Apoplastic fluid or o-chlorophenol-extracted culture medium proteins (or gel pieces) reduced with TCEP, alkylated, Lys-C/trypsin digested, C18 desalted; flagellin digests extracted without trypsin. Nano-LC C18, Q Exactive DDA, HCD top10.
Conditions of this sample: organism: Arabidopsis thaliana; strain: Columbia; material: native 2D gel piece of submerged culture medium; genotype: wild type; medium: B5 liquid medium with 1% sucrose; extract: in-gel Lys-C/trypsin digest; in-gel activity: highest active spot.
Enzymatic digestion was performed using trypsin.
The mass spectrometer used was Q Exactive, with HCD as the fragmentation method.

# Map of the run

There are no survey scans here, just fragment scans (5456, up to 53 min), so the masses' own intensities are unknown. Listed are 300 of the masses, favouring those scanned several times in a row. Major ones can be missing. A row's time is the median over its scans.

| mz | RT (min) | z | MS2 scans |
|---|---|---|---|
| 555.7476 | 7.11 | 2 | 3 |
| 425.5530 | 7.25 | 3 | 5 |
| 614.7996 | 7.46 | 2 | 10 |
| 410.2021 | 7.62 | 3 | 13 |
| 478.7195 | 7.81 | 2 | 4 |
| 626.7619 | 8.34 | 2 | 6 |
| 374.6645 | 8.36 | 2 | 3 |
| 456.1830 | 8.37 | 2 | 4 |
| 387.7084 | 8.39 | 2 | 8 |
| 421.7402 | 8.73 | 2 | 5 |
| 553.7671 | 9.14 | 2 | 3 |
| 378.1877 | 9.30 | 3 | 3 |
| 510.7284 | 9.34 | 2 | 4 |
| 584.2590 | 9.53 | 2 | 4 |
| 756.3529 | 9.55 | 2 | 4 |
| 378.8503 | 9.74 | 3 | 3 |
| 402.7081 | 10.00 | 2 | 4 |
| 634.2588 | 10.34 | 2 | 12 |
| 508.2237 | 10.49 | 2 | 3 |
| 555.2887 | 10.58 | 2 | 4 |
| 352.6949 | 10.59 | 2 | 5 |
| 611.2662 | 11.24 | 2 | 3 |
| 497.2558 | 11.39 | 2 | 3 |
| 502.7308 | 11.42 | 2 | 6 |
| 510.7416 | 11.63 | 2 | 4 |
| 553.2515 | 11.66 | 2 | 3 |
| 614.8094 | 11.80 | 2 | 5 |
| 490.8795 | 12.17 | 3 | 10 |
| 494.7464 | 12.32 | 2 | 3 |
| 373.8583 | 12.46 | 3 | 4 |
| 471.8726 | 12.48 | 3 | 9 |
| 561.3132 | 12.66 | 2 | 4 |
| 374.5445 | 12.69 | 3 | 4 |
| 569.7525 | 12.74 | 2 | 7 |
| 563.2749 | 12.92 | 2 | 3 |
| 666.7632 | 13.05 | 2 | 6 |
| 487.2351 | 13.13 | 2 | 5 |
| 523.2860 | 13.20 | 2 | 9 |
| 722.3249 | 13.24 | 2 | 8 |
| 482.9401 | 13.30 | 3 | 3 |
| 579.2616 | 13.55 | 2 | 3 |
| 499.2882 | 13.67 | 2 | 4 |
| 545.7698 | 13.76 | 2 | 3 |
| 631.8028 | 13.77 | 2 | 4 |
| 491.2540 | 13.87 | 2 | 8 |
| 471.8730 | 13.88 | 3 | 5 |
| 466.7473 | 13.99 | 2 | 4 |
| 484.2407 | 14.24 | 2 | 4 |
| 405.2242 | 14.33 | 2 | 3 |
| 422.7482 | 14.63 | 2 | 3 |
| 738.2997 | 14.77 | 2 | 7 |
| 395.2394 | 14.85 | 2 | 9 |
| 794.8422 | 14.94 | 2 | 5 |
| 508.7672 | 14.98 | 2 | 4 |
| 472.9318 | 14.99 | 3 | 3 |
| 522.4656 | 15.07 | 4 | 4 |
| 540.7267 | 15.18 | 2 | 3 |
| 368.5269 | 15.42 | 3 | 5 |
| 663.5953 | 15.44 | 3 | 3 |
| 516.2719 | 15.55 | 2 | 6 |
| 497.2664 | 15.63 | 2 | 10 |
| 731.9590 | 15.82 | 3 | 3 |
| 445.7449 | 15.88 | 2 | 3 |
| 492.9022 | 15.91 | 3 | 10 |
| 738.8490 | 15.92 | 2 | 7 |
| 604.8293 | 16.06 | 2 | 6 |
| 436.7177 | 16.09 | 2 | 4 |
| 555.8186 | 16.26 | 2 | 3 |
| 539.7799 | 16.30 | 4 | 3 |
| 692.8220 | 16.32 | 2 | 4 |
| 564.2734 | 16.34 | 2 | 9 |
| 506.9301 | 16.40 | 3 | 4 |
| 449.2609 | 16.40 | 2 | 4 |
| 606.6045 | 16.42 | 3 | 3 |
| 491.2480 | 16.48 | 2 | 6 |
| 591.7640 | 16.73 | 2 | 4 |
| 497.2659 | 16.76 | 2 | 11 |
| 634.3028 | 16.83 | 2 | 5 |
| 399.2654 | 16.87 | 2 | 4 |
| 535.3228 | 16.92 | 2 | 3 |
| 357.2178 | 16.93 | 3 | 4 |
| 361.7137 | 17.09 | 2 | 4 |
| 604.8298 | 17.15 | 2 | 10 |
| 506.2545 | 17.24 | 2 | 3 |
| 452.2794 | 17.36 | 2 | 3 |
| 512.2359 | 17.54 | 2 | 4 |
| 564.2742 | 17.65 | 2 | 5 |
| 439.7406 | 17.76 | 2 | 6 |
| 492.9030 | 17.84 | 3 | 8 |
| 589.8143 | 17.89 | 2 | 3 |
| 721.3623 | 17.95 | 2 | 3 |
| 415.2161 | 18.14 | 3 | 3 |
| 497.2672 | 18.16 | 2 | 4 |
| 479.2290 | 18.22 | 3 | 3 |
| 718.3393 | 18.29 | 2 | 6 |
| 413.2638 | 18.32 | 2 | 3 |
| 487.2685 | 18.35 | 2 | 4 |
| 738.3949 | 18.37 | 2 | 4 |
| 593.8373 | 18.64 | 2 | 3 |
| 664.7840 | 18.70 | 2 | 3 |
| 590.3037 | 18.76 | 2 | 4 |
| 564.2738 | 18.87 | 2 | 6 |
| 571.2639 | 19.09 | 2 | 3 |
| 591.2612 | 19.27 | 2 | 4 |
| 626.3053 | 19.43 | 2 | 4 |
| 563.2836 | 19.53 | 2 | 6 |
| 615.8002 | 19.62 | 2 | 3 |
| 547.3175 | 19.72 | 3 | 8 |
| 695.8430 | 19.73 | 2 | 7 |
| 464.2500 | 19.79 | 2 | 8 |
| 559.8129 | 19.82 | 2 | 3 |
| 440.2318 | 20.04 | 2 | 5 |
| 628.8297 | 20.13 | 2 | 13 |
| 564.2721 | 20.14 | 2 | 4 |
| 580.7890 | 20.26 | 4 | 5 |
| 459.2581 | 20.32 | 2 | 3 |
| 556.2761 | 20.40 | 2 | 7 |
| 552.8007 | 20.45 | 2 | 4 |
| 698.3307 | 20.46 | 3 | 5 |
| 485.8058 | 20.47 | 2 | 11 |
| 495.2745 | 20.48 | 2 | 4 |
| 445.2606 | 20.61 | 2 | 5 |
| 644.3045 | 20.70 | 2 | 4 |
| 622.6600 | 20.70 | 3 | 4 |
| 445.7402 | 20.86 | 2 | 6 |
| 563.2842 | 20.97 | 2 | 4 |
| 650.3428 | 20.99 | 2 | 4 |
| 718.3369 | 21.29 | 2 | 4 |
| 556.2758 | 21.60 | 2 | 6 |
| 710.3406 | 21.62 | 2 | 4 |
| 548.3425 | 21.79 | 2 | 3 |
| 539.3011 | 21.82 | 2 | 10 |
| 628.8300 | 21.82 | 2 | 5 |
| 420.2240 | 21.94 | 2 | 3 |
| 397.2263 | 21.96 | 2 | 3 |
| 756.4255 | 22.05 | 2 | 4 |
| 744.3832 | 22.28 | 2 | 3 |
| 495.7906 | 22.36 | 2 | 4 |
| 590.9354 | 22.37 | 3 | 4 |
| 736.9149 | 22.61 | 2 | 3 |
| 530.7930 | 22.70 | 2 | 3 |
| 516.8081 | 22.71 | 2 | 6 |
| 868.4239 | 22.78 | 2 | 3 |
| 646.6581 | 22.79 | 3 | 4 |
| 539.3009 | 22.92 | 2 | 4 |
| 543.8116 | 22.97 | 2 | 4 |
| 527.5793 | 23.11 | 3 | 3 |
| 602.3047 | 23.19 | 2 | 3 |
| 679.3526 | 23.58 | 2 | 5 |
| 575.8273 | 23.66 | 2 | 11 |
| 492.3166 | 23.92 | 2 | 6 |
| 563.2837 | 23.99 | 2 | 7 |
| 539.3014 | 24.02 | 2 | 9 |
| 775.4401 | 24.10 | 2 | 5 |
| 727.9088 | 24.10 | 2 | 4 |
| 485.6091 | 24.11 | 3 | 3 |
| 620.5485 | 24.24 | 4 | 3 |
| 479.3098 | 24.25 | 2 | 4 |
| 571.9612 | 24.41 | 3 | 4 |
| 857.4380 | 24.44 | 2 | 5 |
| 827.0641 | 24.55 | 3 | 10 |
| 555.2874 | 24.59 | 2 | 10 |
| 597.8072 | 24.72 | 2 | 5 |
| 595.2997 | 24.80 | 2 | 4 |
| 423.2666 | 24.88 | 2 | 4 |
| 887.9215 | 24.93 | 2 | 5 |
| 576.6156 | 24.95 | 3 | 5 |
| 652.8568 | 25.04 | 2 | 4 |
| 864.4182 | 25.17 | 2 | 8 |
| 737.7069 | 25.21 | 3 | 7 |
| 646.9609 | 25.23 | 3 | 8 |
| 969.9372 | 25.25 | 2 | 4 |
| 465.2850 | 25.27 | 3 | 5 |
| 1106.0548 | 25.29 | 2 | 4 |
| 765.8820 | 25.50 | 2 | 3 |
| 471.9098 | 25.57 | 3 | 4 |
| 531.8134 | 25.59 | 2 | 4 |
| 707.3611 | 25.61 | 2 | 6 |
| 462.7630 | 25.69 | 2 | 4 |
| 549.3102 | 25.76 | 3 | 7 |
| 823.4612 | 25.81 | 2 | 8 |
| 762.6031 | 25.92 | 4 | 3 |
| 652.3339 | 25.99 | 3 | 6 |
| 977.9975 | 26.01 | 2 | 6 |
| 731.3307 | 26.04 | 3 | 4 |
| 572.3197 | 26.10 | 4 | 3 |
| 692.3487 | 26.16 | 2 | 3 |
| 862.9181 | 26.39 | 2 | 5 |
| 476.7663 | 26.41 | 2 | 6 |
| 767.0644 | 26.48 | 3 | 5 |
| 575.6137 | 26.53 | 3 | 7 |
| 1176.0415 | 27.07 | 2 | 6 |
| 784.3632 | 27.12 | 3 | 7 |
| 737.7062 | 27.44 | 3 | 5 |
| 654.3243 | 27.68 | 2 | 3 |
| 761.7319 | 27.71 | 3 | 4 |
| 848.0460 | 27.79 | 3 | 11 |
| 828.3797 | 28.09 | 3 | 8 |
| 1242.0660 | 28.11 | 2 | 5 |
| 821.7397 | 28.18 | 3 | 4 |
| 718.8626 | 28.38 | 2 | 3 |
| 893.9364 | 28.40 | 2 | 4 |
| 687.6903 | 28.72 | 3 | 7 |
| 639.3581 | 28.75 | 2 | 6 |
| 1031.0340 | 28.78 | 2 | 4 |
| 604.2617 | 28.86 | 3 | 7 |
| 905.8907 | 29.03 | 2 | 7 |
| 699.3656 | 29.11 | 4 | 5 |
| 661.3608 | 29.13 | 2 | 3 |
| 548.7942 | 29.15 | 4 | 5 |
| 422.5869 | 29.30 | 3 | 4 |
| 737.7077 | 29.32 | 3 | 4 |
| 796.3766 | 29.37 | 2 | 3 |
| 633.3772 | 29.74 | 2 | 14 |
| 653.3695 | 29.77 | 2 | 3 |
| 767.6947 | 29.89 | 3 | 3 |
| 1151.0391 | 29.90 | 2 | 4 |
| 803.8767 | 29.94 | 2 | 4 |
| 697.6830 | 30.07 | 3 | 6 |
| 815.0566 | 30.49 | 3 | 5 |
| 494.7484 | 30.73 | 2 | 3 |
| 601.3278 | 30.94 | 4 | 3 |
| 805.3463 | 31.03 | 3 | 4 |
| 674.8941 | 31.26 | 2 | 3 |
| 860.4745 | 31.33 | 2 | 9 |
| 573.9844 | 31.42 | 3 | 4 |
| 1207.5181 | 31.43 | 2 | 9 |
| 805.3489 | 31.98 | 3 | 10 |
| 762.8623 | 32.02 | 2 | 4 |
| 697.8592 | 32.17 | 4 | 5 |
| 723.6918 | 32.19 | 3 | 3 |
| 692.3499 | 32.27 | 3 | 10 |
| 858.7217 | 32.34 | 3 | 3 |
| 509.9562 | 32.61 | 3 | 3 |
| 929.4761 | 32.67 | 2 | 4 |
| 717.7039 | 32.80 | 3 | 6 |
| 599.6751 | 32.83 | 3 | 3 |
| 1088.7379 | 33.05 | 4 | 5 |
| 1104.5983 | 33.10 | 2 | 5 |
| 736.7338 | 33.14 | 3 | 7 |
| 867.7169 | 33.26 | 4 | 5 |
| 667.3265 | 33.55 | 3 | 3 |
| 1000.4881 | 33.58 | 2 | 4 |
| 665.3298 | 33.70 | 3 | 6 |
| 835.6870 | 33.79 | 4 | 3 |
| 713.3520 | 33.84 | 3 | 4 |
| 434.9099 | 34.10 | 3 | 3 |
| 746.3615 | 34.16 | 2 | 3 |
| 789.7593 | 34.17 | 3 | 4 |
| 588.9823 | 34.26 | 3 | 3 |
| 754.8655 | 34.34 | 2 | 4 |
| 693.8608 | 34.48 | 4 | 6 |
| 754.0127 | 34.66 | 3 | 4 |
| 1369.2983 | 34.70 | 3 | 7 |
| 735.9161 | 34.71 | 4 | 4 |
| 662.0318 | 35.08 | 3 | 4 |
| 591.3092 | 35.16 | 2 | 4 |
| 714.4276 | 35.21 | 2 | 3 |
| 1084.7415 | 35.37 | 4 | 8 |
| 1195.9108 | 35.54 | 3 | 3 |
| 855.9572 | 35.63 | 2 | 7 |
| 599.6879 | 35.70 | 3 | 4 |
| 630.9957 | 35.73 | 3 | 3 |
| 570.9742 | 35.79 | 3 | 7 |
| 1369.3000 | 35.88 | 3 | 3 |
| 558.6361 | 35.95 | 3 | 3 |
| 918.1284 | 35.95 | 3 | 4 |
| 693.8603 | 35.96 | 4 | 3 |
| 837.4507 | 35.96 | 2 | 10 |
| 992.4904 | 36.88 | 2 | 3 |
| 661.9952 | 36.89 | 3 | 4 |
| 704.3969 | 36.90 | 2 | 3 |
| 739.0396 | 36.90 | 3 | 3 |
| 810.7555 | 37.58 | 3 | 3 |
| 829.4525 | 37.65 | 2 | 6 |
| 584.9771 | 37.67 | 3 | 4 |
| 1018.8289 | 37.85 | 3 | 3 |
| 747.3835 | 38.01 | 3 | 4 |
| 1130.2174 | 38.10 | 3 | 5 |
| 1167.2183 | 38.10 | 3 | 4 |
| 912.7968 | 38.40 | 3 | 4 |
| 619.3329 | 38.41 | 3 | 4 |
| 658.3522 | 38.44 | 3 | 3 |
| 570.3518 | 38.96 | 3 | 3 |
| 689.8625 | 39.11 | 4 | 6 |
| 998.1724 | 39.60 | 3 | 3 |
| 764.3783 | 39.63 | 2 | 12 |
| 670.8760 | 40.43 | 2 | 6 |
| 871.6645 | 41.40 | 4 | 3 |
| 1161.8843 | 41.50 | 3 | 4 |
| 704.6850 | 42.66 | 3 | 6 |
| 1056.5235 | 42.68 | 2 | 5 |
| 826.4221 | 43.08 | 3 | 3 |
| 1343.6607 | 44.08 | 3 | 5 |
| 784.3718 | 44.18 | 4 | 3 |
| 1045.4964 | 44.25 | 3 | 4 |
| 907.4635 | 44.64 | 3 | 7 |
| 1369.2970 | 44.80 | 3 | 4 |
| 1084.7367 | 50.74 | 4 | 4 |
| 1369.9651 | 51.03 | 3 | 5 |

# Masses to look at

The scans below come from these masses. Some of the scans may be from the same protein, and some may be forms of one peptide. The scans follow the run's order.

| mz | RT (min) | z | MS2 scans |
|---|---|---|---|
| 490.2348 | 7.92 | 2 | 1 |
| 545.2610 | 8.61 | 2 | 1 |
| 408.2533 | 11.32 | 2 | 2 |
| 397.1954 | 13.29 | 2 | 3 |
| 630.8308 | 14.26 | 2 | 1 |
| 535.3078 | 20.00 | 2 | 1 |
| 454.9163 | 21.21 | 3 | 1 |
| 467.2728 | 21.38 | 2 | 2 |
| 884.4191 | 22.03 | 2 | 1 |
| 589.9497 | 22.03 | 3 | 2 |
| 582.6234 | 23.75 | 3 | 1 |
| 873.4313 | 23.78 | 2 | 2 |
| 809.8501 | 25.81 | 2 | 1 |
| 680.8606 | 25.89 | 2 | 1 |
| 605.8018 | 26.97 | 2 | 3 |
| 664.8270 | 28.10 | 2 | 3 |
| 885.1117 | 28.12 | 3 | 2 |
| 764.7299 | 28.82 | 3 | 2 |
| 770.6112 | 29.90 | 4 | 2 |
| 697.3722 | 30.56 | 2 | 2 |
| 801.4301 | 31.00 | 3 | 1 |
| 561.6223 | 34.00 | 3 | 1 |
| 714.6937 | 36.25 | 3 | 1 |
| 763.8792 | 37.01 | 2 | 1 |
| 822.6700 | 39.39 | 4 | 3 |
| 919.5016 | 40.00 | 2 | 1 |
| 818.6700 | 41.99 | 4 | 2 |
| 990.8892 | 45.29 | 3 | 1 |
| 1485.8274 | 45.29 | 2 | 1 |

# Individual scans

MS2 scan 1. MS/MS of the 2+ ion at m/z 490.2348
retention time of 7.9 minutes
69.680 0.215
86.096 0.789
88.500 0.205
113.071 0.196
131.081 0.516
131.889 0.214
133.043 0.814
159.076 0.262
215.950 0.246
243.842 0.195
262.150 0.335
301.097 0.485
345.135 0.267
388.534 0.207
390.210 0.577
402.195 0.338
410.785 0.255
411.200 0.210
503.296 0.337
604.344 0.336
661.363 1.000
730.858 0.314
Peaks accounted for: 262.150: y2 +SR, 390.210: y3 +Q, 503.296: y4 +I, 604.344: y5 +T, 661.363: y6 +G, 411.200: y7++ +C[Carbamidomethyl], 159.076: b2 +AS, 402.195: y7-H2O++, 301.097: b3-H2O, 131.081: a2, 86.096: immonium L/I, 133.043: immonium C(cam)
Peptide call: ASC[Carbamidomethyl]GTIQSR
Confidence in the match: high, 99%
Source protein: Peroxidase 7 (PER7, Q9SY33, Arabidopsis thaliana)

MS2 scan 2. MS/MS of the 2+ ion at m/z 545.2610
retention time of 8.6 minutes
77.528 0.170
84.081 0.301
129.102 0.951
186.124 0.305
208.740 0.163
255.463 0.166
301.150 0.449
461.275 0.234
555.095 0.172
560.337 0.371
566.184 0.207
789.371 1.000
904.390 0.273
Peaks accounted for: 789.371: y7, 904.390: y8 +D, 186.124: b2 +GK, 301.150: b3 +D, 84.081: immonium K-NH3
Peptide call: GKDPDDLSSR
Confidence in the match: low, 60%
Not ruled out: another sequence or form (low, 40%)
Source protein: Amidase family protein (At5g07360, F4K6N3, Arabidopsis thaliana), if the peptide is right

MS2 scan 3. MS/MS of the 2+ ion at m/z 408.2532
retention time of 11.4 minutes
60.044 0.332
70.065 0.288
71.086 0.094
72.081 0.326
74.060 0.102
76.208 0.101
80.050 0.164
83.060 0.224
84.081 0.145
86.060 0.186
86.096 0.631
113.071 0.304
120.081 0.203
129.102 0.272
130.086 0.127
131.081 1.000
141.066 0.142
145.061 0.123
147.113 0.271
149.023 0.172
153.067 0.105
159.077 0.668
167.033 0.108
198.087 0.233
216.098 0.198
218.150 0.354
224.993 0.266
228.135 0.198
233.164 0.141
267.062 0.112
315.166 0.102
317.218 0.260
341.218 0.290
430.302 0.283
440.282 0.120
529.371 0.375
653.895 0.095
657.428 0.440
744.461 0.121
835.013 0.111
Peaks accounted for: 147.113: y1 +K, 218.150: y2 +A, 317.218: y3 +V, 430.302: y4 +L, 529.371: y5 +V, 657.428: y7 +GA, 744.461: y8 +S, 159.077: b2 +AS, 216.098: b3 +G, 129.102: y1-H2O, 130.086: y1-NH3, 141.066: b2-H2O, 198.087: b3-H2O, 131.081: a2, 145.061: internal SG, 228.135: internal GAV, 315.166: internal SGAV, 341.218: internal GAVL, 60.044: immonium S, 72.081: immonium V, 84.081: immonium K-NH3, 86.096: immonium L/I
Peptide call: ASGAVLVAK
Confidence in the match: high, 99%
Source protein: Amidase family protein (At5g07360, F4K6N3, Arabidopsis thaliana)

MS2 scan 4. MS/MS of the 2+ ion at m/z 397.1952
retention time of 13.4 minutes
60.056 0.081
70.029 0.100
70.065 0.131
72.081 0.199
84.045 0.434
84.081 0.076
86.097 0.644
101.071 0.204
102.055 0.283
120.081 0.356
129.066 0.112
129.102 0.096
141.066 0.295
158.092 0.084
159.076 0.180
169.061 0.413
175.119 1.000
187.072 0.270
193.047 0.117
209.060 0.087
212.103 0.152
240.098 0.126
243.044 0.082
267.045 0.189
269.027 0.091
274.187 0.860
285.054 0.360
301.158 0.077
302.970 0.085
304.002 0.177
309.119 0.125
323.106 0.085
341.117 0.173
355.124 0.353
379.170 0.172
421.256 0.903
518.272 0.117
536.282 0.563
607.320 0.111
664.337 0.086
Peaks accounted for: 175.119: y1 +R, 274.187: y2 +V, 421.256: y3 +F, 536.282: y4 +D, 607.320: y5 +A, 664.337: y6 +G, 187.072: b2 +EG, 158.092: y1-NH3, 518.272: y4-H2O, 169.061: b2-H2O, 240.098: b3-H2O, 355.124: b4-H2O, 102.055: a1, 159.076: a2, 101.071: internal GA-CO, 129.066: internal GA, 72.081: immonium V, 84.045: immonium E-H2O, 120.081: immonium F
Peptide call: EGADFVR
Confidence in the match: high, 99%
Source protein: UDP-arabinopyranose mutase 2 (RGP2, Q9LFW1, Arabidopsis thaliana) (or a close relative)

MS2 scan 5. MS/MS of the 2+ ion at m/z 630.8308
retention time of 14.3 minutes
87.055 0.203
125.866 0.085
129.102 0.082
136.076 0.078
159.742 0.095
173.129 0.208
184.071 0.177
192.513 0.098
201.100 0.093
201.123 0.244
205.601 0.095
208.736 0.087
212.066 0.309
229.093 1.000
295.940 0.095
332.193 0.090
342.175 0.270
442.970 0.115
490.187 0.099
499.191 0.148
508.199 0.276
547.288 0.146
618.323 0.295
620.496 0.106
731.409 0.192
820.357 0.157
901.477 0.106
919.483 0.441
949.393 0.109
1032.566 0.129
Peaks accounted for: 332.193: y4, 547.288: y6 +TN, 618.323: y7 +A, 731.409: y8 +L, 919.483: y10 +ST, 1032.566: y11 +I, 229.093: b2 +NN, 342.175: b3 +I, 129.102: y1-H2O, 901.477: y10-H2O, 212.066: b2-NH3, 87.055: a1, 201.100: a2, 173.129: internal IS-CO, 201.123: internal IS
Peptide call: NNISTLATNGAGK
Confidence in the match: high, 99%
Source protein: Fasciclin-like arabinogalactan protein 8 (FLA8, O22126, Arabidopsis thaliana)

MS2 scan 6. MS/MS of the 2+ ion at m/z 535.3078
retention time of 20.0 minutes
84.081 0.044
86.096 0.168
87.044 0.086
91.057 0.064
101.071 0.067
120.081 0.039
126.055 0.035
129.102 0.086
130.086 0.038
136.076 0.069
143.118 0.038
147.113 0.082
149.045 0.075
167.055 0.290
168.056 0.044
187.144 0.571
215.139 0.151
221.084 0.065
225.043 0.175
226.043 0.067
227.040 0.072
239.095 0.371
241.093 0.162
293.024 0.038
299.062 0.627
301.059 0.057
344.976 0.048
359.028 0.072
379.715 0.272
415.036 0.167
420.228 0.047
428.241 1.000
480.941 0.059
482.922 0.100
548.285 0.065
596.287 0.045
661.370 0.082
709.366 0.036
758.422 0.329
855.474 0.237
Peaks accounted for: 147.113: y1 +K, 420.228: y3 +C[Carbamidomethyl]L, 548.285: y4 +Q, 661.370: y5 +I, 758.422: y6 +P, 379.715: y6++, 855.474: y7 +P, 428.241: y7++, 215.139: b2 +TL, 129.102: y1-H2O, 130.086: y1-NH3, 187.144: a2, 596.287: internal PPIQC[Carbamidomethyl], 709.366: internal PPIQC[Carbamidomethyl]L, 84.081: immonium K-NH3, 86.096: immonium L/I, 101.071: immonium Q
Peptide call: TLPPIQC[Carbamidomethyl]LK
Confidence in the match: high, 99%
Source protein: hypothetical protein (AXX17_At5g14140, A0A178ULF7, Arabidopsis thaliana)

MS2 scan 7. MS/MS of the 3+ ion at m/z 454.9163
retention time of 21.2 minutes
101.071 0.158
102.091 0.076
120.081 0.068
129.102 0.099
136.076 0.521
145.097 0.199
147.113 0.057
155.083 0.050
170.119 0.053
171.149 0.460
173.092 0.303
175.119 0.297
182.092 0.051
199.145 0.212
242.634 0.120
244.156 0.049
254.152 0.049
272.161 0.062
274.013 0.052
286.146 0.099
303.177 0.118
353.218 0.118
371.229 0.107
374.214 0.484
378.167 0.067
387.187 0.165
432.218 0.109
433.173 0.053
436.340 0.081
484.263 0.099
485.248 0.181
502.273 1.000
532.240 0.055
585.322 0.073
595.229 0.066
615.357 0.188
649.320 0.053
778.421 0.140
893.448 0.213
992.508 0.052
Peaks accounted for: 175.119: y1 +R, 303.177: y2 +Q, 374.214: y3 +A, 502.273: y4 +Q, 615.357: y5 +I, 778.421: y6 +Y, 893.448: y7 +D, 992.508: y8 +V, 199.145: b2 +VV, 371.229: b4 +TA, 585.322: b6 +VD, 484.263: y4-H2O, 485.248: y4-NH3, 353.218: b4-H2O, 171.149: a2, 145.097: internal TA-CO, 155.083: internal TA-H2O, 173.092: internal TA, 254.152: internal VTA-H2O, 272.161: internal VTA, 378.167: internal VDY, 387.187: internal TAVD, 101.071: immonium Q, 136.076: immonium Y
Peptide call: VVTAVDYIQAQR
Confidence in the match: high, 99%
Source protein: Amidase family protein (At5g07360, F4K6N3, Arabidopsis thaliana)

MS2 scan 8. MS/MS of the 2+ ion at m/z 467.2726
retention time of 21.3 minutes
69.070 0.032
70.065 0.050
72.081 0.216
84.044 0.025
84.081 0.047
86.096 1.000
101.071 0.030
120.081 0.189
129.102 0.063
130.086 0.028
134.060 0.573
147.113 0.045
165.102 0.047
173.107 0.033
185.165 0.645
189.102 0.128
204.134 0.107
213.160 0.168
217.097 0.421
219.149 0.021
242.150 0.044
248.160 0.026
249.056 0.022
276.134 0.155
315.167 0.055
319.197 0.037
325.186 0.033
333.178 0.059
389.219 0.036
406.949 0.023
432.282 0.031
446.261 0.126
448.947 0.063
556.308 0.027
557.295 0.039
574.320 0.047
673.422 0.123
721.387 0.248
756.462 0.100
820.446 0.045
Peaks accounted for: 147.113: y1 +K, 204.134: y2 +G, 333.178: y3 +E, 446.261: y4 +L, 574.320: y5 +Q, 721.387: y6 +F, 213.160: b2 +IV, 129.102: y1-H2O, 130.086: y1-NH3, 315.167: y3-H2O, 556.308: y5-H2O, 557.295: y5-NH3, 185.165: a2, 242.150: internal QL, 276.134: internal FQ, 389.219: internal FQL, 72.081: immonium V, 84.044: immonium E-H2O, 84.081: immonium K-NH3, 86.096: immonium L/I, 101.071: immonium Q, 120.081: immonium F
Peptide call: IVFQLEGK
Confidence in the match: high, 99%
Source protein: hypothetical protein (AXX17_At5g14140, A0A178ULF7, Arabidopsis thaliana)

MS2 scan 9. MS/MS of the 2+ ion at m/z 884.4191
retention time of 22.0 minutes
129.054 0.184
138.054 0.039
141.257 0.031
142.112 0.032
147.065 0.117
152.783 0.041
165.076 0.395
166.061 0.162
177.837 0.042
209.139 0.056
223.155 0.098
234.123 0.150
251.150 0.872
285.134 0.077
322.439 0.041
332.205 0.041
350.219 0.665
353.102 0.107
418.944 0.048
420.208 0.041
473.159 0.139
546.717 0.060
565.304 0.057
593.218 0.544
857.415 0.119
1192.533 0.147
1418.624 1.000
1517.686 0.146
Peaks accounted for: 565.304: y4, 857.415: y6 +YE, 1192.533: y9 +GYD, 1418.624: y11 +PE, 1517.686: y12 +V, 251.150: b2 +IH, 350.219: b3 +V, 332.205: b3-H2O, 223.155: a2
Peptide call: IHVPEGYDYELYNR
Confidence in the match: fairly high, 90%
Source protein: UDP-arabinopyranose mutase 2 (RGP2, Q9LFW1, Arabidopsis thaliana)

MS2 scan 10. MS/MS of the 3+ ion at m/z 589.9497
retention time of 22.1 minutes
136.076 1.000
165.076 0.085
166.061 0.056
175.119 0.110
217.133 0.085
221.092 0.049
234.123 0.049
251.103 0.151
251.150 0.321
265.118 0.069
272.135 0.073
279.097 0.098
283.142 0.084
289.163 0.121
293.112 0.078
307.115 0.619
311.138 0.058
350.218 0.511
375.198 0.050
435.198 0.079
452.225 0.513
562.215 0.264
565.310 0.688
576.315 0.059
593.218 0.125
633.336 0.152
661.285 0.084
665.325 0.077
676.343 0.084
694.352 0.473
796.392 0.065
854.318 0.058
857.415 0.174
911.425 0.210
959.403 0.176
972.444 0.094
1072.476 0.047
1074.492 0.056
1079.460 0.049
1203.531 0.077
Same neutral mass as scan 9, at another charge and at about the same time. Recurring here: that scan's b2, b3, y4 and y6.
Peaks accounted for: 175.119: y1 +R, 289.163: y2 +N, 452.225: y3 +Y, 565.310: y4 +L, 694.352: y5 +E, 857.415: y6 +Y, 972.444: y7 +D, 661.285: y10++ +EGY, 251.150: b2 +IH, 350.218: b3 +V, 576.315: b5 +PE, 633.336: b6 +G, 796.392: b7 +Y, 911.425: b8 +D, 1074.492: b9 +Y, 1203.531: b10 +E, 272.135: y2-NH3, 435.198: y3-NH3, 676.343: y5-H2O, 221.092: internal GY, 251.103: internal YD-CO, 265.118: internal YE-CO, 279.097: internal YD, 293.112: internal YE, 562.215: internal PEGYD, 136.076: immonium Y
Peptide call: IHVPEGYDYELYNR
Confidence in the match: high, 99%
Source protein: UDP-arabinopyranose mutase 2 (RGP2, Q9LFW1, Arabidopsis thaliana)

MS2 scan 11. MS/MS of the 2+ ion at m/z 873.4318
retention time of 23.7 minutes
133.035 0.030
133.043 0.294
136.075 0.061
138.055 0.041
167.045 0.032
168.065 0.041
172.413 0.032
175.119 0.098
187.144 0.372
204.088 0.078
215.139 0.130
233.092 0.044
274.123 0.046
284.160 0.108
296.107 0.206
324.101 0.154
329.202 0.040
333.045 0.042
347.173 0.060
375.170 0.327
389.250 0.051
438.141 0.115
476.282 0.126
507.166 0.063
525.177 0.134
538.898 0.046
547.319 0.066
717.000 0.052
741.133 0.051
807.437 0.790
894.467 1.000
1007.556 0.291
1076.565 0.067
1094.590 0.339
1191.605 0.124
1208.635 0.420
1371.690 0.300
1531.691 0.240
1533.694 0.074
Peaks accounted for: 175.119: y1 +R, 389.250: y3 +TI, 476.282: y4 +S, 547.319: y5 +A, 807.437: y7 +PY, 894.467: y8 +S, 1007.556: y9 +L, 1094.590: y10 +S, 1208.635: y11 +N, 1371.690: y12 +Y, 215.139: b2 +TI, 375.170: b3 +C[Carbamidomethyl], 1076.565: y10-H2O, 1191.605: y11-NH3, 187.144: a2, 347.173: a3, 274.123: internal IC[Carbamidomethyl], 296.107: internal C[Carbamidomethyl]Y-CO, 324.101: internal C[Carbamidomethyl]Y, 438.141: internal C[Carbamidomethyl]YN, 525.177: internal C[Carbamidomethyl]YNS, 133.043: immonium C(cam), 136.075: immonium Y
Peptide call: TIC[Carbamidomethyl]YNSLSPYASTIR
Confidence in the match: high, 99%
Source protein: Elongation factor G, chloroplastic (AT9943_LOCUS4447, A0A7G2E2A9, Arabidopsis thaliana)

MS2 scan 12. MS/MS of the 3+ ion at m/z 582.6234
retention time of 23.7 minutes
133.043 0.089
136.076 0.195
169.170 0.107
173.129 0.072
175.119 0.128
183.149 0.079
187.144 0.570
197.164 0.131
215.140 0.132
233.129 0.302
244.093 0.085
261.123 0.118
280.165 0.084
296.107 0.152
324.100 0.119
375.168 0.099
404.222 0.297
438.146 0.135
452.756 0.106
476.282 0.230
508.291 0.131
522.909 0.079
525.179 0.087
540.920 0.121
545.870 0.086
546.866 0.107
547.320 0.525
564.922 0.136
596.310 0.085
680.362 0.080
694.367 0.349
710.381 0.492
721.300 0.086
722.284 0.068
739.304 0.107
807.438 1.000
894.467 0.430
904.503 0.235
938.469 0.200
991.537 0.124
The same neutral mass as scan 11, at another charge and at about the same time. The peaks in common include that scan's b2, b3, y1, y4, y5, y7 and y8.
Peaks accounted for: 175.119: y1 +R, 476.282: y4 +STI, 547.320: y5 +A, 710.381: y6 +Y, 807.438: y7 +P, 404.222: y7++, 894.467: y8 +S, 215.140: b2 +TI, 375.168: b3 +C[Carbamidomethyl], 739.304: b6 +YNS, 596.310: y11-NH3++, 721.300: b6-H2O, 722.284: b6-NH3, 187.144: a2, 233.129: internal PY-CO, 261.123: internal PY, 296.107: internal C[Carbamidomethyl]Y-CO, 324.100: internal C[Carbamidomethyl]Y, 438.146: internal C[Carbamidomethyl]YN, 525.179: internal C[Carbamidomethyl]YNS, 133.043: immonium C(cam), 136.076: immonium Y
Peptide call: TIC[Carbamidomethyl]YNSLSPYASTIR
Confidence in the match: high, 99%
Source protein: Elongation factor G, chloroplastic (AT9943_LOCUS4447, A0A7G2E2A9, Arabidopsis thaliana)

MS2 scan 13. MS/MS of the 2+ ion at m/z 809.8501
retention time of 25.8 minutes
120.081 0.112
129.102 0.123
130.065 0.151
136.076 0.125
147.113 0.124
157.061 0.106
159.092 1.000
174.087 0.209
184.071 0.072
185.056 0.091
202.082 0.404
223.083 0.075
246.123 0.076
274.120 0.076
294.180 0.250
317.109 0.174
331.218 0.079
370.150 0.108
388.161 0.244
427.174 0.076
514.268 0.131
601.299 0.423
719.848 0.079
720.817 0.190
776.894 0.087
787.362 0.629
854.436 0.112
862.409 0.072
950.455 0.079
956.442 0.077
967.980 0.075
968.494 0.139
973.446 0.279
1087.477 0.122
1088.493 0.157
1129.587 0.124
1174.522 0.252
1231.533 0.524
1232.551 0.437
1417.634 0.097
Peaks accounted for: 147.113: y1 +K, 294.180: y2 +F, 514.268: y4 +GY, 601.299: y5 +S, 787.362: y7 +GE, 973.446: y8 +W, 1087.477: y9 +N, 1174.522: y10 +S, 1231.533: y11 +G, 1417.634: y12 +W, 202.082: b2 +NS, 388.161: b3 +W, 129.102: y1-H2O, 184.071: b2-H2O, 185.056: b2-NH3, 370.150: b3-H2O, 427.174: b4-H2O, 174.087: a2, 246.123: internal SW-CO, 274.120: internal SW, 120.081: immonium F, 136.076: immonium Y, 159.092: immonium W
Peptide call: NSWGSNWGESGYFK
Confidence in the match: high, 99%
Source protein: Probable cysteine protease RD21C (RD21C, Q9LT78, Arabidopsis thaliana)

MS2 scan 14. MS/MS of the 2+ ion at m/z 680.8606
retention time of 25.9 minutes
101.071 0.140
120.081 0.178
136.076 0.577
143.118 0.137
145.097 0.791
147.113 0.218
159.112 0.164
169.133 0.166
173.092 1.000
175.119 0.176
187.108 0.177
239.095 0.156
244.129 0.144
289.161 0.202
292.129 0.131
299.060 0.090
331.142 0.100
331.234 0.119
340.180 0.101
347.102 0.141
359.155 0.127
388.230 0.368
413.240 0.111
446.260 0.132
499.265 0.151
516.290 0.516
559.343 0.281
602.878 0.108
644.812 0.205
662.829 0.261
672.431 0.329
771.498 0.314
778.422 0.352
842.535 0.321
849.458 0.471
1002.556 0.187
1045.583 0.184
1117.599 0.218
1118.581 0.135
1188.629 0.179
Peaks accounted for: 147.113: y1 +K, 331.234: y3 +AI, 446.260: y4 +D, 559.343: y5 +L, 672.431: y6 +I, 771.498: y7 +V, 842.535: y8 +A, 1002.556: y9 +C[Carbamidomethyl], 1117.599: y10 +D, 1188.629: y11 +A, 173.092: b2 +TA, 244.129: b3 +A, 359.155: b4 +D, 145.097: a2, 331.142: internal C[Carbamidomethyl]AV, 347.102: internal ADC[Carbamidomethyl], 413.240: internal ILDA
Peptide call: TAADC[Carbamidomethyl]AVILDAIK
Confidence in the match: high, 99%
Source protein: Amidase family protein (At5g07360, F4K6N3, Arabidopsis thaliana)

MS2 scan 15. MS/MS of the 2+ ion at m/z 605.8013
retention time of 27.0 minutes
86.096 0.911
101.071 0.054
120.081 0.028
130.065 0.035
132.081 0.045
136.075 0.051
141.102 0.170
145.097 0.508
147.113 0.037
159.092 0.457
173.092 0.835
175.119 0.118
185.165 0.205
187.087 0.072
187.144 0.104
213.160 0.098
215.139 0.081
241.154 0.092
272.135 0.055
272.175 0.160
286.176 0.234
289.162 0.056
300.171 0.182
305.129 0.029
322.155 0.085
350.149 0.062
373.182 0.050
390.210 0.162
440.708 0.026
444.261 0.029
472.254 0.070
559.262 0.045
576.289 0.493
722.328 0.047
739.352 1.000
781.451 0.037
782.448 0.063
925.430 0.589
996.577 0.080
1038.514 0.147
Peaks accounted for: 175.119: y1 +R, 289.162: y2 +N, 390.210: y3 +T, 576.289: y4 +W, 739.352: y5 +Y, 925.430: y6 +W, 1038.514: y7 +L, 173.092: b2 +TA, 286.176: b3 +L, 472.254: b4 +W, 272.135: y2-NH3, 373.182: y3-NH3, 559.262: y4-NH3, 722.328: y5-NH3, 145.097: a2, 444.261: a4, 272.175: internal LW-CO, 300.171: internal LW, 322.155: internal WY-CO, 350.149: internal WY, 86.096: immonium L/I, 136.075: immonium Y, 159.092: immonium W
Peptide call: TALWYWTNR
Confidence in the match: high, 99%
Source protein: Endochitinase EP3 (EP3, Q9M2U5, Arabidopsis thaliana)

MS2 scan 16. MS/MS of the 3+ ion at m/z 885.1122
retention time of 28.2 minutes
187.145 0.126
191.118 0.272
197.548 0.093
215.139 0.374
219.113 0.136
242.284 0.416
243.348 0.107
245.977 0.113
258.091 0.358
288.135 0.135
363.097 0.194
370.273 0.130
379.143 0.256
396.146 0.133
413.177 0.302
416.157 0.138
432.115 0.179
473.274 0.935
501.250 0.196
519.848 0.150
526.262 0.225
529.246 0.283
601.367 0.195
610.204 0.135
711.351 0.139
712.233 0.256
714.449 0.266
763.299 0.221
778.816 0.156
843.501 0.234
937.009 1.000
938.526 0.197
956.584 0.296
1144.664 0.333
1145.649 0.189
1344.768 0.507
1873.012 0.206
Peaks accounted for: 473.274: y5, 601.367: y6 +K, 714.449: y7 +L, 843.501: y8 +E, 956.584: y9 +I, 1144.664: y11 +ST, 1344.768: y13 +SL, 1873.012: y18, 937.009: y18++, 219.113: b2 +FA, 379.143: b3 +C[Carbamidomethyl], 763.299: b7-H2O, 191.118: a2, 187.145: internal TI-CO, 215.139: internal TI, 258.091: internal PC[Carbamidomethyl], 363.097: internal C[Carbamidomethyl]SD, 416.157: internal PC[Carbamidomethyl]TG, 529.246: internal PC[Carbamidomethyl]TGI
Peptide call: FAC[Carbamidomethyl]SDSLPC[Carbamidomethyl]TGISLSTIELKPATGK
Confidence in the match: fairly high, 90%
Source protein: hypothetical protein (AXX17_At5g14140, A0A178ULF7, Arabidopsis thaliana)

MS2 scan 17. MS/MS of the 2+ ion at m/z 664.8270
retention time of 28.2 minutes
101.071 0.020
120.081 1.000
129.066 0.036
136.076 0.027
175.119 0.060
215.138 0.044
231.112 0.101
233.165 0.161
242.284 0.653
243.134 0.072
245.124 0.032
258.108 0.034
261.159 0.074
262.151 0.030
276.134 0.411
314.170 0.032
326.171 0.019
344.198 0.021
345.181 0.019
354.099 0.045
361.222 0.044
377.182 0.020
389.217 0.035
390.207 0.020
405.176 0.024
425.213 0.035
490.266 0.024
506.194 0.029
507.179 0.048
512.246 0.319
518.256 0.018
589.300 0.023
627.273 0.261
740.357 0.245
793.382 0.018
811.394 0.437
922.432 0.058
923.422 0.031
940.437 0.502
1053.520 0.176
Peaks accounted for: 175.119: y1 +R, 262.151: y2 +S, 425.213: y3 +Y, 512.246: y4 +S, 627.273: y5 +D, 740.357: y6 +L, 811.394: y7 +A, 940.437: y8 +E, 1053.520: y9 +L, 129.066: b2 +GA, 276.134: b3 +F, 389.217: b4 +L, 518.256: b5 +E, 589.300: b6 +A, 245.124: y2-NH3, 793.382: y7-H2O, 922.432: y8-H2O, 101.071: a2, 361.222: a4, 490.266: a5, 215.138: internal LE-CO, 233.165: internal FL-CO, 243.134: internal LE, 261.159: internal FL, 314.170: internal LEA, 120.081: immonium F, 136.076: immonium Y
Peptide call: GAFLEALDSYSR
Confidence in the match: high, 99%
Source protein: Endochitinase EP3 (EP3, Q9M2U5, Arabidopsis thaliana)

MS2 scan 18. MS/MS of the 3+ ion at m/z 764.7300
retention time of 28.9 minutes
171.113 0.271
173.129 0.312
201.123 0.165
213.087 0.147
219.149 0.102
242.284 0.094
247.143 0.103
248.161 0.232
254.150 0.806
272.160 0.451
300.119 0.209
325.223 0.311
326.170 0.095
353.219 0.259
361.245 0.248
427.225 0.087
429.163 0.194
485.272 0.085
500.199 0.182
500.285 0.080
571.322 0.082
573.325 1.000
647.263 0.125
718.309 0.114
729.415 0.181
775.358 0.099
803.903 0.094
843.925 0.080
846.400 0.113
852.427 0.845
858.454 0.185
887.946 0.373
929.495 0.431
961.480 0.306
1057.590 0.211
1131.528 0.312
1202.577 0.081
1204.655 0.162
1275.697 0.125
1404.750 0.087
Peaks accounted for: 248.161: y2 +TK, 361.245: y3 +L, 573.325: y5 +PD, 729.415: y7 +GV, 858.454: y8 +E, 929.495: y9 +A, 1057.590: y10 +K, 1204.655: y11 +F, 1275.697: y12 +A, 1404.750: y13 +E, 803.903: y15++ +SD, 852.427: y16++ +P, 887.946: y17++ +A, 961.480: y18++ +F, 171.113: b2 +GL, 272.160: b3 +T, 254.150: b3-H2O, 353.219: b4-H2O, 500.285: b5-H2O, 571.322: b6-H2O, 173.129: internal TV-CO, 201.123: internal TV, 213.087: internal PD, 219.149: internal VF-CO, 247.143: internal VF, 300.119: internal PSD, 326.170: internal PDL, 429.163: internal PSDE, 500.199: internal PSDEA
Peptide call: GLTVFAPSDEAFKAEGVPDLTK
Confidence in the match: high, 99%
Source protein: Fasciclin-like arabinogalactan protein 8 (FLA8, O22126, Arabidopsis thaliana)

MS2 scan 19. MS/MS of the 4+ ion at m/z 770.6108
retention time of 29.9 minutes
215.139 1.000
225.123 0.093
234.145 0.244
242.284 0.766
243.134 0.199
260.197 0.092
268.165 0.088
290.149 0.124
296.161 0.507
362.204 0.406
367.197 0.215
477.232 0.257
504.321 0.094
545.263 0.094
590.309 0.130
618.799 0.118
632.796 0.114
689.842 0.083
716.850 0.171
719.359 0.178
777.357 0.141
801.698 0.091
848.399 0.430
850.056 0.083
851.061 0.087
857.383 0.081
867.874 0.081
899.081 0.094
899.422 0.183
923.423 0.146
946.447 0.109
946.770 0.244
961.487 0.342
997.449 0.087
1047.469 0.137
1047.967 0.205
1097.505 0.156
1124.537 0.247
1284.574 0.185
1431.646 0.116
Peaks accounted for: 234.145: y2 +SK, 362.204: y4 +GA, 477.232: y5 +D, 590.309: y6 +I, 719.359: y7 +E, 848.399: y8 +E, 961.487: y9 +I, 1124.537: y10 +Y, 1284.574: y11 +C[Carbamidomethyl], 1431.646: y12 +F, 1047.469: y18++, 777.357: y20+++ +HV, 850.056: y22+++ +FA, 899.081: y23+++ +F, 946.447: y25+++ +AA, 243.134: b2 +EI, 225.123: b2-H2O, 296.161: b3-H2O, 367.197: b4-H2O, 215.139: a2, 290.149: internal AAF, 899.422: y23+++ M+1, 1047.967: y18++ M+1
Peptide call: EIAAFFAHVTHETGHFC[Carbamidomethyl]YIEEIDGASK
Confidence in the match: high, 99%
Source protein: Endochitinase EP3 (EP3, Q9M2U5, Arabidopsis thaliana)

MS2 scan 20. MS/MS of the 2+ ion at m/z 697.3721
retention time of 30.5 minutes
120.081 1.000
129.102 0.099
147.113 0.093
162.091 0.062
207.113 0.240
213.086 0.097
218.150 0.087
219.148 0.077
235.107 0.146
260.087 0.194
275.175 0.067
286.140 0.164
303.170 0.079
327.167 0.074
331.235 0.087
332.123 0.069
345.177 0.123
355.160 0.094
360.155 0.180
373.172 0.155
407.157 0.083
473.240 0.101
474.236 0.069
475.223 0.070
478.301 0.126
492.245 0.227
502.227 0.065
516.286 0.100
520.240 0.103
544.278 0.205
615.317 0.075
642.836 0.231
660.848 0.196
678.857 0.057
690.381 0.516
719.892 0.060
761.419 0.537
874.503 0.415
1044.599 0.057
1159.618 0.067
Peaks accounted for: 147.113: y1 +K, 218.150: y2 +A, 331.235: y3 +L, 478.301: y4 +F, 690.381: y6 +PD, 761.419: y7 +A, 874.503: y8 +I, 1044.599: y10 +GL, 235.107: b2 +FS, 407.157: b4 +DG, 520.240: b5 +L, 129.102: y1-H2O, 332.123: b3-H2O, 502.227: b5-H2O, 615.317: b6-H2O, 207.113: a2, 492.245: a5, 213.086: internal PD, 260.087: internal SDG, 286.140: internal DGL, 360.155: internal PDF, 373.172: internal SDGL, 473.240: internal PDFL, 544.278: internal PDFLA, 120.081: immonium F
Peptide call: FSDGLIAPDFLAK
Confidence in the match: high, 99%
Source protein: Inactive GDSL esterase/lipase-like protein 23 (GLL23, Q8W4H8, Arabidopsis thaliana)

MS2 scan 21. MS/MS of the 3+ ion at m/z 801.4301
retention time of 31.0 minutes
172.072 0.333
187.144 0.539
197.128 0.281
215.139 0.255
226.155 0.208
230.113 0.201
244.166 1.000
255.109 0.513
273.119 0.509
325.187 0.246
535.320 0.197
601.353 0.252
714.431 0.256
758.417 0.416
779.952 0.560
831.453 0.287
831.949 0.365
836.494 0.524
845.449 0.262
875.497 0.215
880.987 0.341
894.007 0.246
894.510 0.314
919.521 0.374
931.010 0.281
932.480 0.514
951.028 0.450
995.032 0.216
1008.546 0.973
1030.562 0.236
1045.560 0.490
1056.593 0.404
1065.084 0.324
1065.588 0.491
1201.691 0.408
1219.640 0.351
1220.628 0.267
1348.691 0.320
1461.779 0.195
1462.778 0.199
Peaks accounted for: 244.166: y2 +PK, 535.320: y4 +YK, 919.521: y8, 1056.593: y9 +H, 1219.640: y10 +Y, 1348.691: y11 +E, 1461.779: y12 +L, 831.453: y14++ +SL, 880.987: y15++ +V, 995.032: y17++ +EV, 1030.562: y18++ +A, 215.139: b2 +LT, 226.155: y2-H2O, 197.128: b2-H2O, 325.187: b3-H2O, 187.144: a2, 831.949: y14++ M+1, 1462.778: y12 M+1
Peptide call: LTQAEVVSLLEYHALAEYKPK
Confidence in the match: fairly high, 90%
Source protein: Fasciclin-like arabinogalactan protein 8 (FLA8, O22126, Arabidopsis thaliana) (or a close relative)

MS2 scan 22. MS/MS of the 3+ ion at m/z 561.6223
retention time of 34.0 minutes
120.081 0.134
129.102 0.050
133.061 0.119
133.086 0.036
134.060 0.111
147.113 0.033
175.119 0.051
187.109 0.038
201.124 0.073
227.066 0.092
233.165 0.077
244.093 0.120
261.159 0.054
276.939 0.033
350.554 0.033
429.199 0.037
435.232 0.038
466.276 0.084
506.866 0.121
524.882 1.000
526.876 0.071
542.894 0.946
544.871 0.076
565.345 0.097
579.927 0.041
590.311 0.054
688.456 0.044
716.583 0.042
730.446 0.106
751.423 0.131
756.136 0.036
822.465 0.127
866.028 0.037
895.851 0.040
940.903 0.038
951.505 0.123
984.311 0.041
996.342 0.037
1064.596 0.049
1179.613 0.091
Peaks accounted for: 175.119: y1 +R, 466.276: y3 +YK, 565.345: y4 +V, 751.423: y5 +W, 822.465: y6 +A, 951.505: y7 +E, 1064.596: y8 +I, 1179.613: y9 +D, 590.311: y9++, 244.093: b2 +DQ, 227.066: b2-NH3, 429.199: internal DIEA, 120.081: immonium F
Peptide call: DQFLDIEAWVYKR
Confidence in the match: high, 99%
Source protein: Amidase family protein (At5g07360, F4K6N3, Arabidopsis thaliana)

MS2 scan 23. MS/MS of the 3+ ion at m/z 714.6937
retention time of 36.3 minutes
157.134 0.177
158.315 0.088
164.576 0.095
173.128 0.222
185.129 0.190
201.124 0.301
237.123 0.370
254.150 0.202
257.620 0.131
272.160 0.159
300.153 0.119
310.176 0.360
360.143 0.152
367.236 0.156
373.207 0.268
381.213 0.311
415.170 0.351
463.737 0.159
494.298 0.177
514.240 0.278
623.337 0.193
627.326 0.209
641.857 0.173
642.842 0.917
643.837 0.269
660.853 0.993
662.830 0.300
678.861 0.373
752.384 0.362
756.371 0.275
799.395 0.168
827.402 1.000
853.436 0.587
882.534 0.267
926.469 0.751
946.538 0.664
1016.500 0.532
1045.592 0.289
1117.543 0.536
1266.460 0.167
Peaks accounted for: 310.176: y2 +YK, 381.213: y3 +A, 494.298: y4 +L, 623.337: y5 +E, 752.384: y6 +E, 853.436: y7 +T, 1016.500: y8 +Y, 1117.543: y9 +T, 415.170: b3 +YNH, 514.240: b4 +V, 257.620: b4++, 627.326: b5 +L, 756.371: b6 +E, 827.402: b7 +A, 926.469: b8 +V, 463.737: b8++, 157.134: internal LA-CO, 173.128: internal VT-CO, 185.129: internal LA, 201.124: internal VT, 300.153: internal EAV, 360.143: internal TEE
Peptide call: YNHVLEAVVTYTEELAYK
Confidence in the match: high, 99%
Source protein: Amidase family protein (At5g07360, F4K6N3, Arabidopsis thaliana)

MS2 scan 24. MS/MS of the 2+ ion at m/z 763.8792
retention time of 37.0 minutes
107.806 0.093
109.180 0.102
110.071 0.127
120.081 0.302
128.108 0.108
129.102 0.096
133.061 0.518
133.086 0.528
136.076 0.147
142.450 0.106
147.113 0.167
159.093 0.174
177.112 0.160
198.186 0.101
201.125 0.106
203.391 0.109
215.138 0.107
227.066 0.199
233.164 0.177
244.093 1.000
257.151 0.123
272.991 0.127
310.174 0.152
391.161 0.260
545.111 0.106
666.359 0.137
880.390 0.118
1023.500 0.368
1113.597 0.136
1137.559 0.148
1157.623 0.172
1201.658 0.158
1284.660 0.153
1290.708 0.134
Compared with scan 22, this peptide measures about 156.10 Da lighter. The peaks in common include scan 22's b2. Moved by the same mass: scan 22's y3 to 310.174 (y2 here), y6 to 666.359 (y5 here), y9 to 1023.500 (y8 here).
Peaks accounted for: 147.113: y1 +K, 310.174: y2 +Y, 666.359: y5 +AWV, 1023.500: y8 +DIE, 244.093: b2 +DQ, 391.161: b3 +F, 129.102: y1-H2O, 227.066: b2-NH3, 120.081: immonium F, 136.076: immonium Y, 159.093: immonium W
Peptide call: DQFLDIEAWVYK
Confidence in the match: high, 99%
Source protein: Amidase family protein (At5g07360, F4K6N3, Arabidopsis thaliana)

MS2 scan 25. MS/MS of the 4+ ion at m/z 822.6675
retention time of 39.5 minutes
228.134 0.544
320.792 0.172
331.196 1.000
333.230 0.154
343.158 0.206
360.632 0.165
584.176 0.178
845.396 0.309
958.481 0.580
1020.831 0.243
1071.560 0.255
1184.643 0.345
Peaks accounted for: 331.196: y3 +PSK, 845.396: y8, 958.481: y9 +I, 1071.560: y10 +I, 1184.643: y11 +L, 1020.831: y25+++, 228.134: b2 +NL, 343.158: b3 +D
Peptide call: NLDFLEM[Oxidation]WRPFLQPYHLIIVQDGDPSK
Confidence in the match: fairly high, 90%
Source protein: UDP-arabinopyranose mutase 2 (RGP2, Q9LFW1, Arabidopsis thaliana) (or a close relative)

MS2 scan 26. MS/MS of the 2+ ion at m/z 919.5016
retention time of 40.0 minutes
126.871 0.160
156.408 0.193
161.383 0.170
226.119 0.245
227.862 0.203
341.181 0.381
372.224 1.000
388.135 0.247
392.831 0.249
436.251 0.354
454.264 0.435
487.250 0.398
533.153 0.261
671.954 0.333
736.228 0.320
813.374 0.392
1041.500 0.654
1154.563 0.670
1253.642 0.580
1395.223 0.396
Peaks accounted for: 372.224: y3 +PQK, 487.250: y4 +D, 813.374: y6 +YY, 1041.500: y8 +LD, 1154.563: y9 +L, 1253.642: y10 +V, 341.181: b4-H2O, 454.264: b5-H2O, 226.119: internal PQ
Peptide call: SALSLLVLLDYYDPQK
Confidence in the match: fairly high, 90%
Source protein: Fasciclin-like arabinogalactan protein 8 (FLA8, O22126, Arabidopsis thaliana)

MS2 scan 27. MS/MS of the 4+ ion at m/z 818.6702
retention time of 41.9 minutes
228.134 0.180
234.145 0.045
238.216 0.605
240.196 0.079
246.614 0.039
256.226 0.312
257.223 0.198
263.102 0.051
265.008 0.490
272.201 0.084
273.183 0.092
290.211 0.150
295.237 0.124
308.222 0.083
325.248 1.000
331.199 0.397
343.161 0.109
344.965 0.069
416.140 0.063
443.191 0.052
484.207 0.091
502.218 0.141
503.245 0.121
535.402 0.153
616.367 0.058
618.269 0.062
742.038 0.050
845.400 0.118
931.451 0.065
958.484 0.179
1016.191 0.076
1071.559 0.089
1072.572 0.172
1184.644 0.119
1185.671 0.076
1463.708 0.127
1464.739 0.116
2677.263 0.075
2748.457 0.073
Compared with scan 25, this peptide measures about 15.99 Da lighter. The peaks in common include scan 25's b2, b3, y3, y8, y9, y10 and y11.
Peaks accounted for: 234.145: y2 +SK, 331.199: y3 +P, 503.245: y5 +GD, 618.269: y6 +D, 845.400: y8 +VQ, 958.484: y9 +I, 1071.559: y10 +I, 1184.644: y11 +L, 228.134: b2 +NL, 343.161: b3 +D, 416.140: internal QDGD
Peptide call: NLDFLEMWRPFLQPYHLIIVQDGDPSK
Confidence in the match: fairly high, 90%
Source protein: UDP-arabinopyranose mutase 2 (RGP2, Q9LFW1, Arabidopsis thaliana) (or a close relative)

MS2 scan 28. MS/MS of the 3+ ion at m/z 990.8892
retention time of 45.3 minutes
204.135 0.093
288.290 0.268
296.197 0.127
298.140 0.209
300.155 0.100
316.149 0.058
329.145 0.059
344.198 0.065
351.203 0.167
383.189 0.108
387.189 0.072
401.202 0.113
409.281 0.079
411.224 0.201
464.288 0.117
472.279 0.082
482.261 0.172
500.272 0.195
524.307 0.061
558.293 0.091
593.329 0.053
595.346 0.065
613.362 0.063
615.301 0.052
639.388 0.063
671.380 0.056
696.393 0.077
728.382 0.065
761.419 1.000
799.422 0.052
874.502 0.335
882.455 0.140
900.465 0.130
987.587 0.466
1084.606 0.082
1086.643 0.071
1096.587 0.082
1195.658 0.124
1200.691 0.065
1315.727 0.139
Peaks accounted for: 204.135: y2 +GK, 351.203: y3 +F, 464.288: y4 +L, 593.329: y5 +E, 761.419: y7 +PA, 874.502: y8 +L, 987.587: y9 +L, 1200.691: y11 +NV, 1315.727: y12 +D, 300.155: b3 +LAD, 401.202: b4 +T, 500.272: b5 +V, 613.362: b6 +L, 728.382: b7 +D, 799.422: b8 +A, 900.465: b9 +T, 1096.587: b11 +PV, 1195.658: b12 +V, 383.189: b4-H2O, 482.261: b5-H2O, 595.346: b6-H2O, 882.455: b9-H2O, 472.279: a5, 296.197: internal PVV, 298.140: internal PAE, 316.149: internal DTV, 329.145: internal VDN, 387.189: internal ADTV, 409.281: internal PVVI, 411.224: internal LPAE, 558.293: internal PAELF
Peptide call: LADTVLDATPVVIFTVDNVLLPAELFGK
Confidence in the match: high, 99%
Source protein: Fasciclin-like arabinogalactan protein 8 (FLA8, O22126, Arabidopsis thaliana)

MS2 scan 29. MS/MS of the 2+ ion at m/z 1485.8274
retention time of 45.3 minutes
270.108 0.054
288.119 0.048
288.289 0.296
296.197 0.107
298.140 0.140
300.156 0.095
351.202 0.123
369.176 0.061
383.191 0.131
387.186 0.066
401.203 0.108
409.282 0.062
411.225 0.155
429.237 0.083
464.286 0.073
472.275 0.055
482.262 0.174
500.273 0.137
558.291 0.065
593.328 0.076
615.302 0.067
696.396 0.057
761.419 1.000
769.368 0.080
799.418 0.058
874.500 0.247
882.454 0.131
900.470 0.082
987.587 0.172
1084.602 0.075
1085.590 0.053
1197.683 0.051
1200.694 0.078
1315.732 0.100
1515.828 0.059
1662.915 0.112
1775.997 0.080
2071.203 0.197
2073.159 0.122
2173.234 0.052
Same neutral mass as scan 28, at another charge and at about the same time. The peaks in common include that scan's y3, y4, y5, y7, y8, y9, y11 and y12.
Peaks accounted for: 351.202: y3 +FGK, 464.286: y4 +L, 593.328: y5 +E, 761.419: y7 +PA, 874.500: y8 +L, 987.587: y9 +L, 1200.694: y11 +NV, 1315.732: y12 +D, 1515.828: y14 +TV, 1662.915: y15 +F, 1775.997: y16 +I, 2071.203: y19 +PVV, 300.156: b3 +LAD, 401.203: b4 +T, 500.273: b5 +V, 799.418: b8 +LDA, 900.470: b9 +T, 383.191: b4-H2O, 482.262: b5-H2O, 882.454: b9-H2O, 472.275: a5, 270.108: internal ADT-H2O, 288.119: internal ADT, 296.197: internal PVV, 298.140: internal PAE, 387.186: internal ADTV, 409.282: internal PVVI, 411.225: internal LPAE, 429.237: internal DTVL, 558.291: internal PAELF
Peptide call: LADTVLDATPVVIFTVDNVLLPAELFGK
Confidence in the match: high, 99%
Source protein: Fasciclin-like arabinogalactan protein 8 (FLA8, O22126, Arabidopsis thaliana)

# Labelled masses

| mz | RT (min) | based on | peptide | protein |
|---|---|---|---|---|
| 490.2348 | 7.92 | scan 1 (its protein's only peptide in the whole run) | ASC[Carbamidomethyl]GTIQSR | PER7 (rests on one peptide) |
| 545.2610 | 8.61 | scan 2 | GKDPDDLSSR (uncertain) | Amidase family protein (F4K6N3), if the peptide is right |
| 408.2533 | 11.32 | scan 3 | ASGAVLVAK | Amidase family protein (F4K6N3) |
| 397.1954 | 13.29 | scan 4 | EGADFVR | RGP2 (or a close relative) |
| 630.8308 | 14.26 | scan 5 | NNISTLATNGAGK | FLA8 |
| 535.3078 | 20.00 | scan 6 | TLPPIQC[Carbamidomethyl]LK | hypothetical protein (A0A178ULF7) |
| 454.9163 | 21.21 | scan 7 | VVTAVDYIQAQR | Amidase family protein (F4K6N3) |
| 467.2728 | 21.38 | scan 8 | IVFQLEGK | hypothetical protein (A0A178ULF7) |
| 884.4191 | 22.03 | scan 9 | IHVPEGYDYELYNR | RGP2 |
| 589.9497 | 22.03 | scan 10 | IHVPEGYDYELYNR | RGP2 |
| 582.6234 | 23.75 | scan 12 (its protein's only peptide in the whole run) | TIC[Carbamidomethyl]YNSLSPYASTIR | Elongation factor G, chloroplastic (A0A7G2E2A9) (rests on one peptide) |
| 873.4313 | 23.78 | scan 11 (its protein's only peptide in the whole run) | TIC[Carbamidomethyl]YNSLSPYASTIR | Elongation factor G, chloroplastic (A0A7G2E2A9) (rests on one peptide) |
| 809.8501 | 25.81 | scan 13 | NSWGSNWGESGYFK | RD21C |
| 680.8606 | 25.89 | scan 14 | TAADC[Carbamidomethyl]AVILDAIK | Amidase family protein (F4K6N3) |
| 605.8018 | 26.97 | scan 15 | TALWYWTNR | EP3 |
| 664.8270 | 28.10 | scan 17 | GAFLEALDSYSR | EP3 |
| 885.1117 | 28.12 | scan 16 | FAC[Carbamidomethyl]SDSLPC[Carbamidomethyl]TGISLSTIELKPATGK | hypothetical protein (A0A178ULF7) |
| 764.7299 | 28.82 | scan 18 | GLTVFAPSDEAFKAEGVPDLTK | FLA8 |
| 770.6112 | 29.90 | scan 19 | EIAAFFAHVTHETGHFC[Carbamidomethyl]YIEEIDGASK | EP3 |
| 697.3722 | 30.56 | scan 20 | FSDGLIAPDFLAK | GLL23 |
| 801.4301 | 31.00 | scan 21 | LTQAEVVSLLEYHALAEYKPK | FLA8 (or a close relative) |
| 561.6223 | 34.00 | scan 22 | DQFLDIEAWVYKR | Amidase family protein (F4K6N3) |
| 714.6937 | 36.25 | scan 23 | YNHVLEAVVTYTEELAYK | Amidase family protein (F4K6N3) |
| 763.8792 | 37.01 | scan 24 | DQFLDIEAWVYK | Amidase family protein (F4K6N3) |
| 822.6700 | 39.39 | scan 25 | NLDFLEM[Oxidation]WRPFLQPYHLIIVQDGDPSK | RGP2 (or a close relative) |
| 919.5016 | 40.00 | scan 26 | SALSLLVLLDYYDPQK | FLA8 |
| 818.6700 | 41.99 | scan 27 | NLDFLEMWRPFLQPYHLIIVQDGDPSK | RGP2 (or a close relative) |
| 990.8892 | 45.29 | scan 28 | LADTVLDATPVVIFTVDNVLLPAELFGK | FLA8 |
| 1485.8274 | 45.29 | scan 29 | LADTVLDATPVVIFTVDNVLLPAELFGK | FLA8 |

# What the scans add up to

- Scans 3, 7, 14, 22, 23 and 24: 6 peptides of Amidase family protein (At5g07360, F4K6N3, Arabidopsis thaliana). These scans cover residues 233-250, 295-307, 310-318, 413-425 and 528-539 of its 659 residues. Scan 2 may belong here too.
- Scans 4, 9, 10, 25 and 27: 3 peptides of UDP-arabinopyranose mutase 2 (RGP2, Q9LFW1, Arabidopsis thaliana). These scans cover residues 31-57, 59-72 and 152-158 of its 360 residues. 2 of the peptides could also come from a close relative.
- Scans 5, 18, 21, 26, 28 and 29: 5 peptides of Fasciclin-like arabinogalactan protein 8 (FLA8, O22126, Arabidopsis thaliana). These scans cover residues 84-99, 222-264, 272-284 and 307-334 of its 420 residues. 1 of the peptides could also come from a close relative.
- Scans 6, 8 and 16: 3 peptides of hypothetical protein (AXX17_At5g14140, A0A178ULF7, Arabidopsis thaliana). These scans cover residues 109-116, 368-392 and 411-419 of its 435 residues.
- Scans 15, 17 and 19: 3 peptides of Endochitinase EP3 (EP3, Q9M2U5, Arabidopsis thaliana). These scans cover residues 101-112, 125-151 and 211-219 of its 273 residues.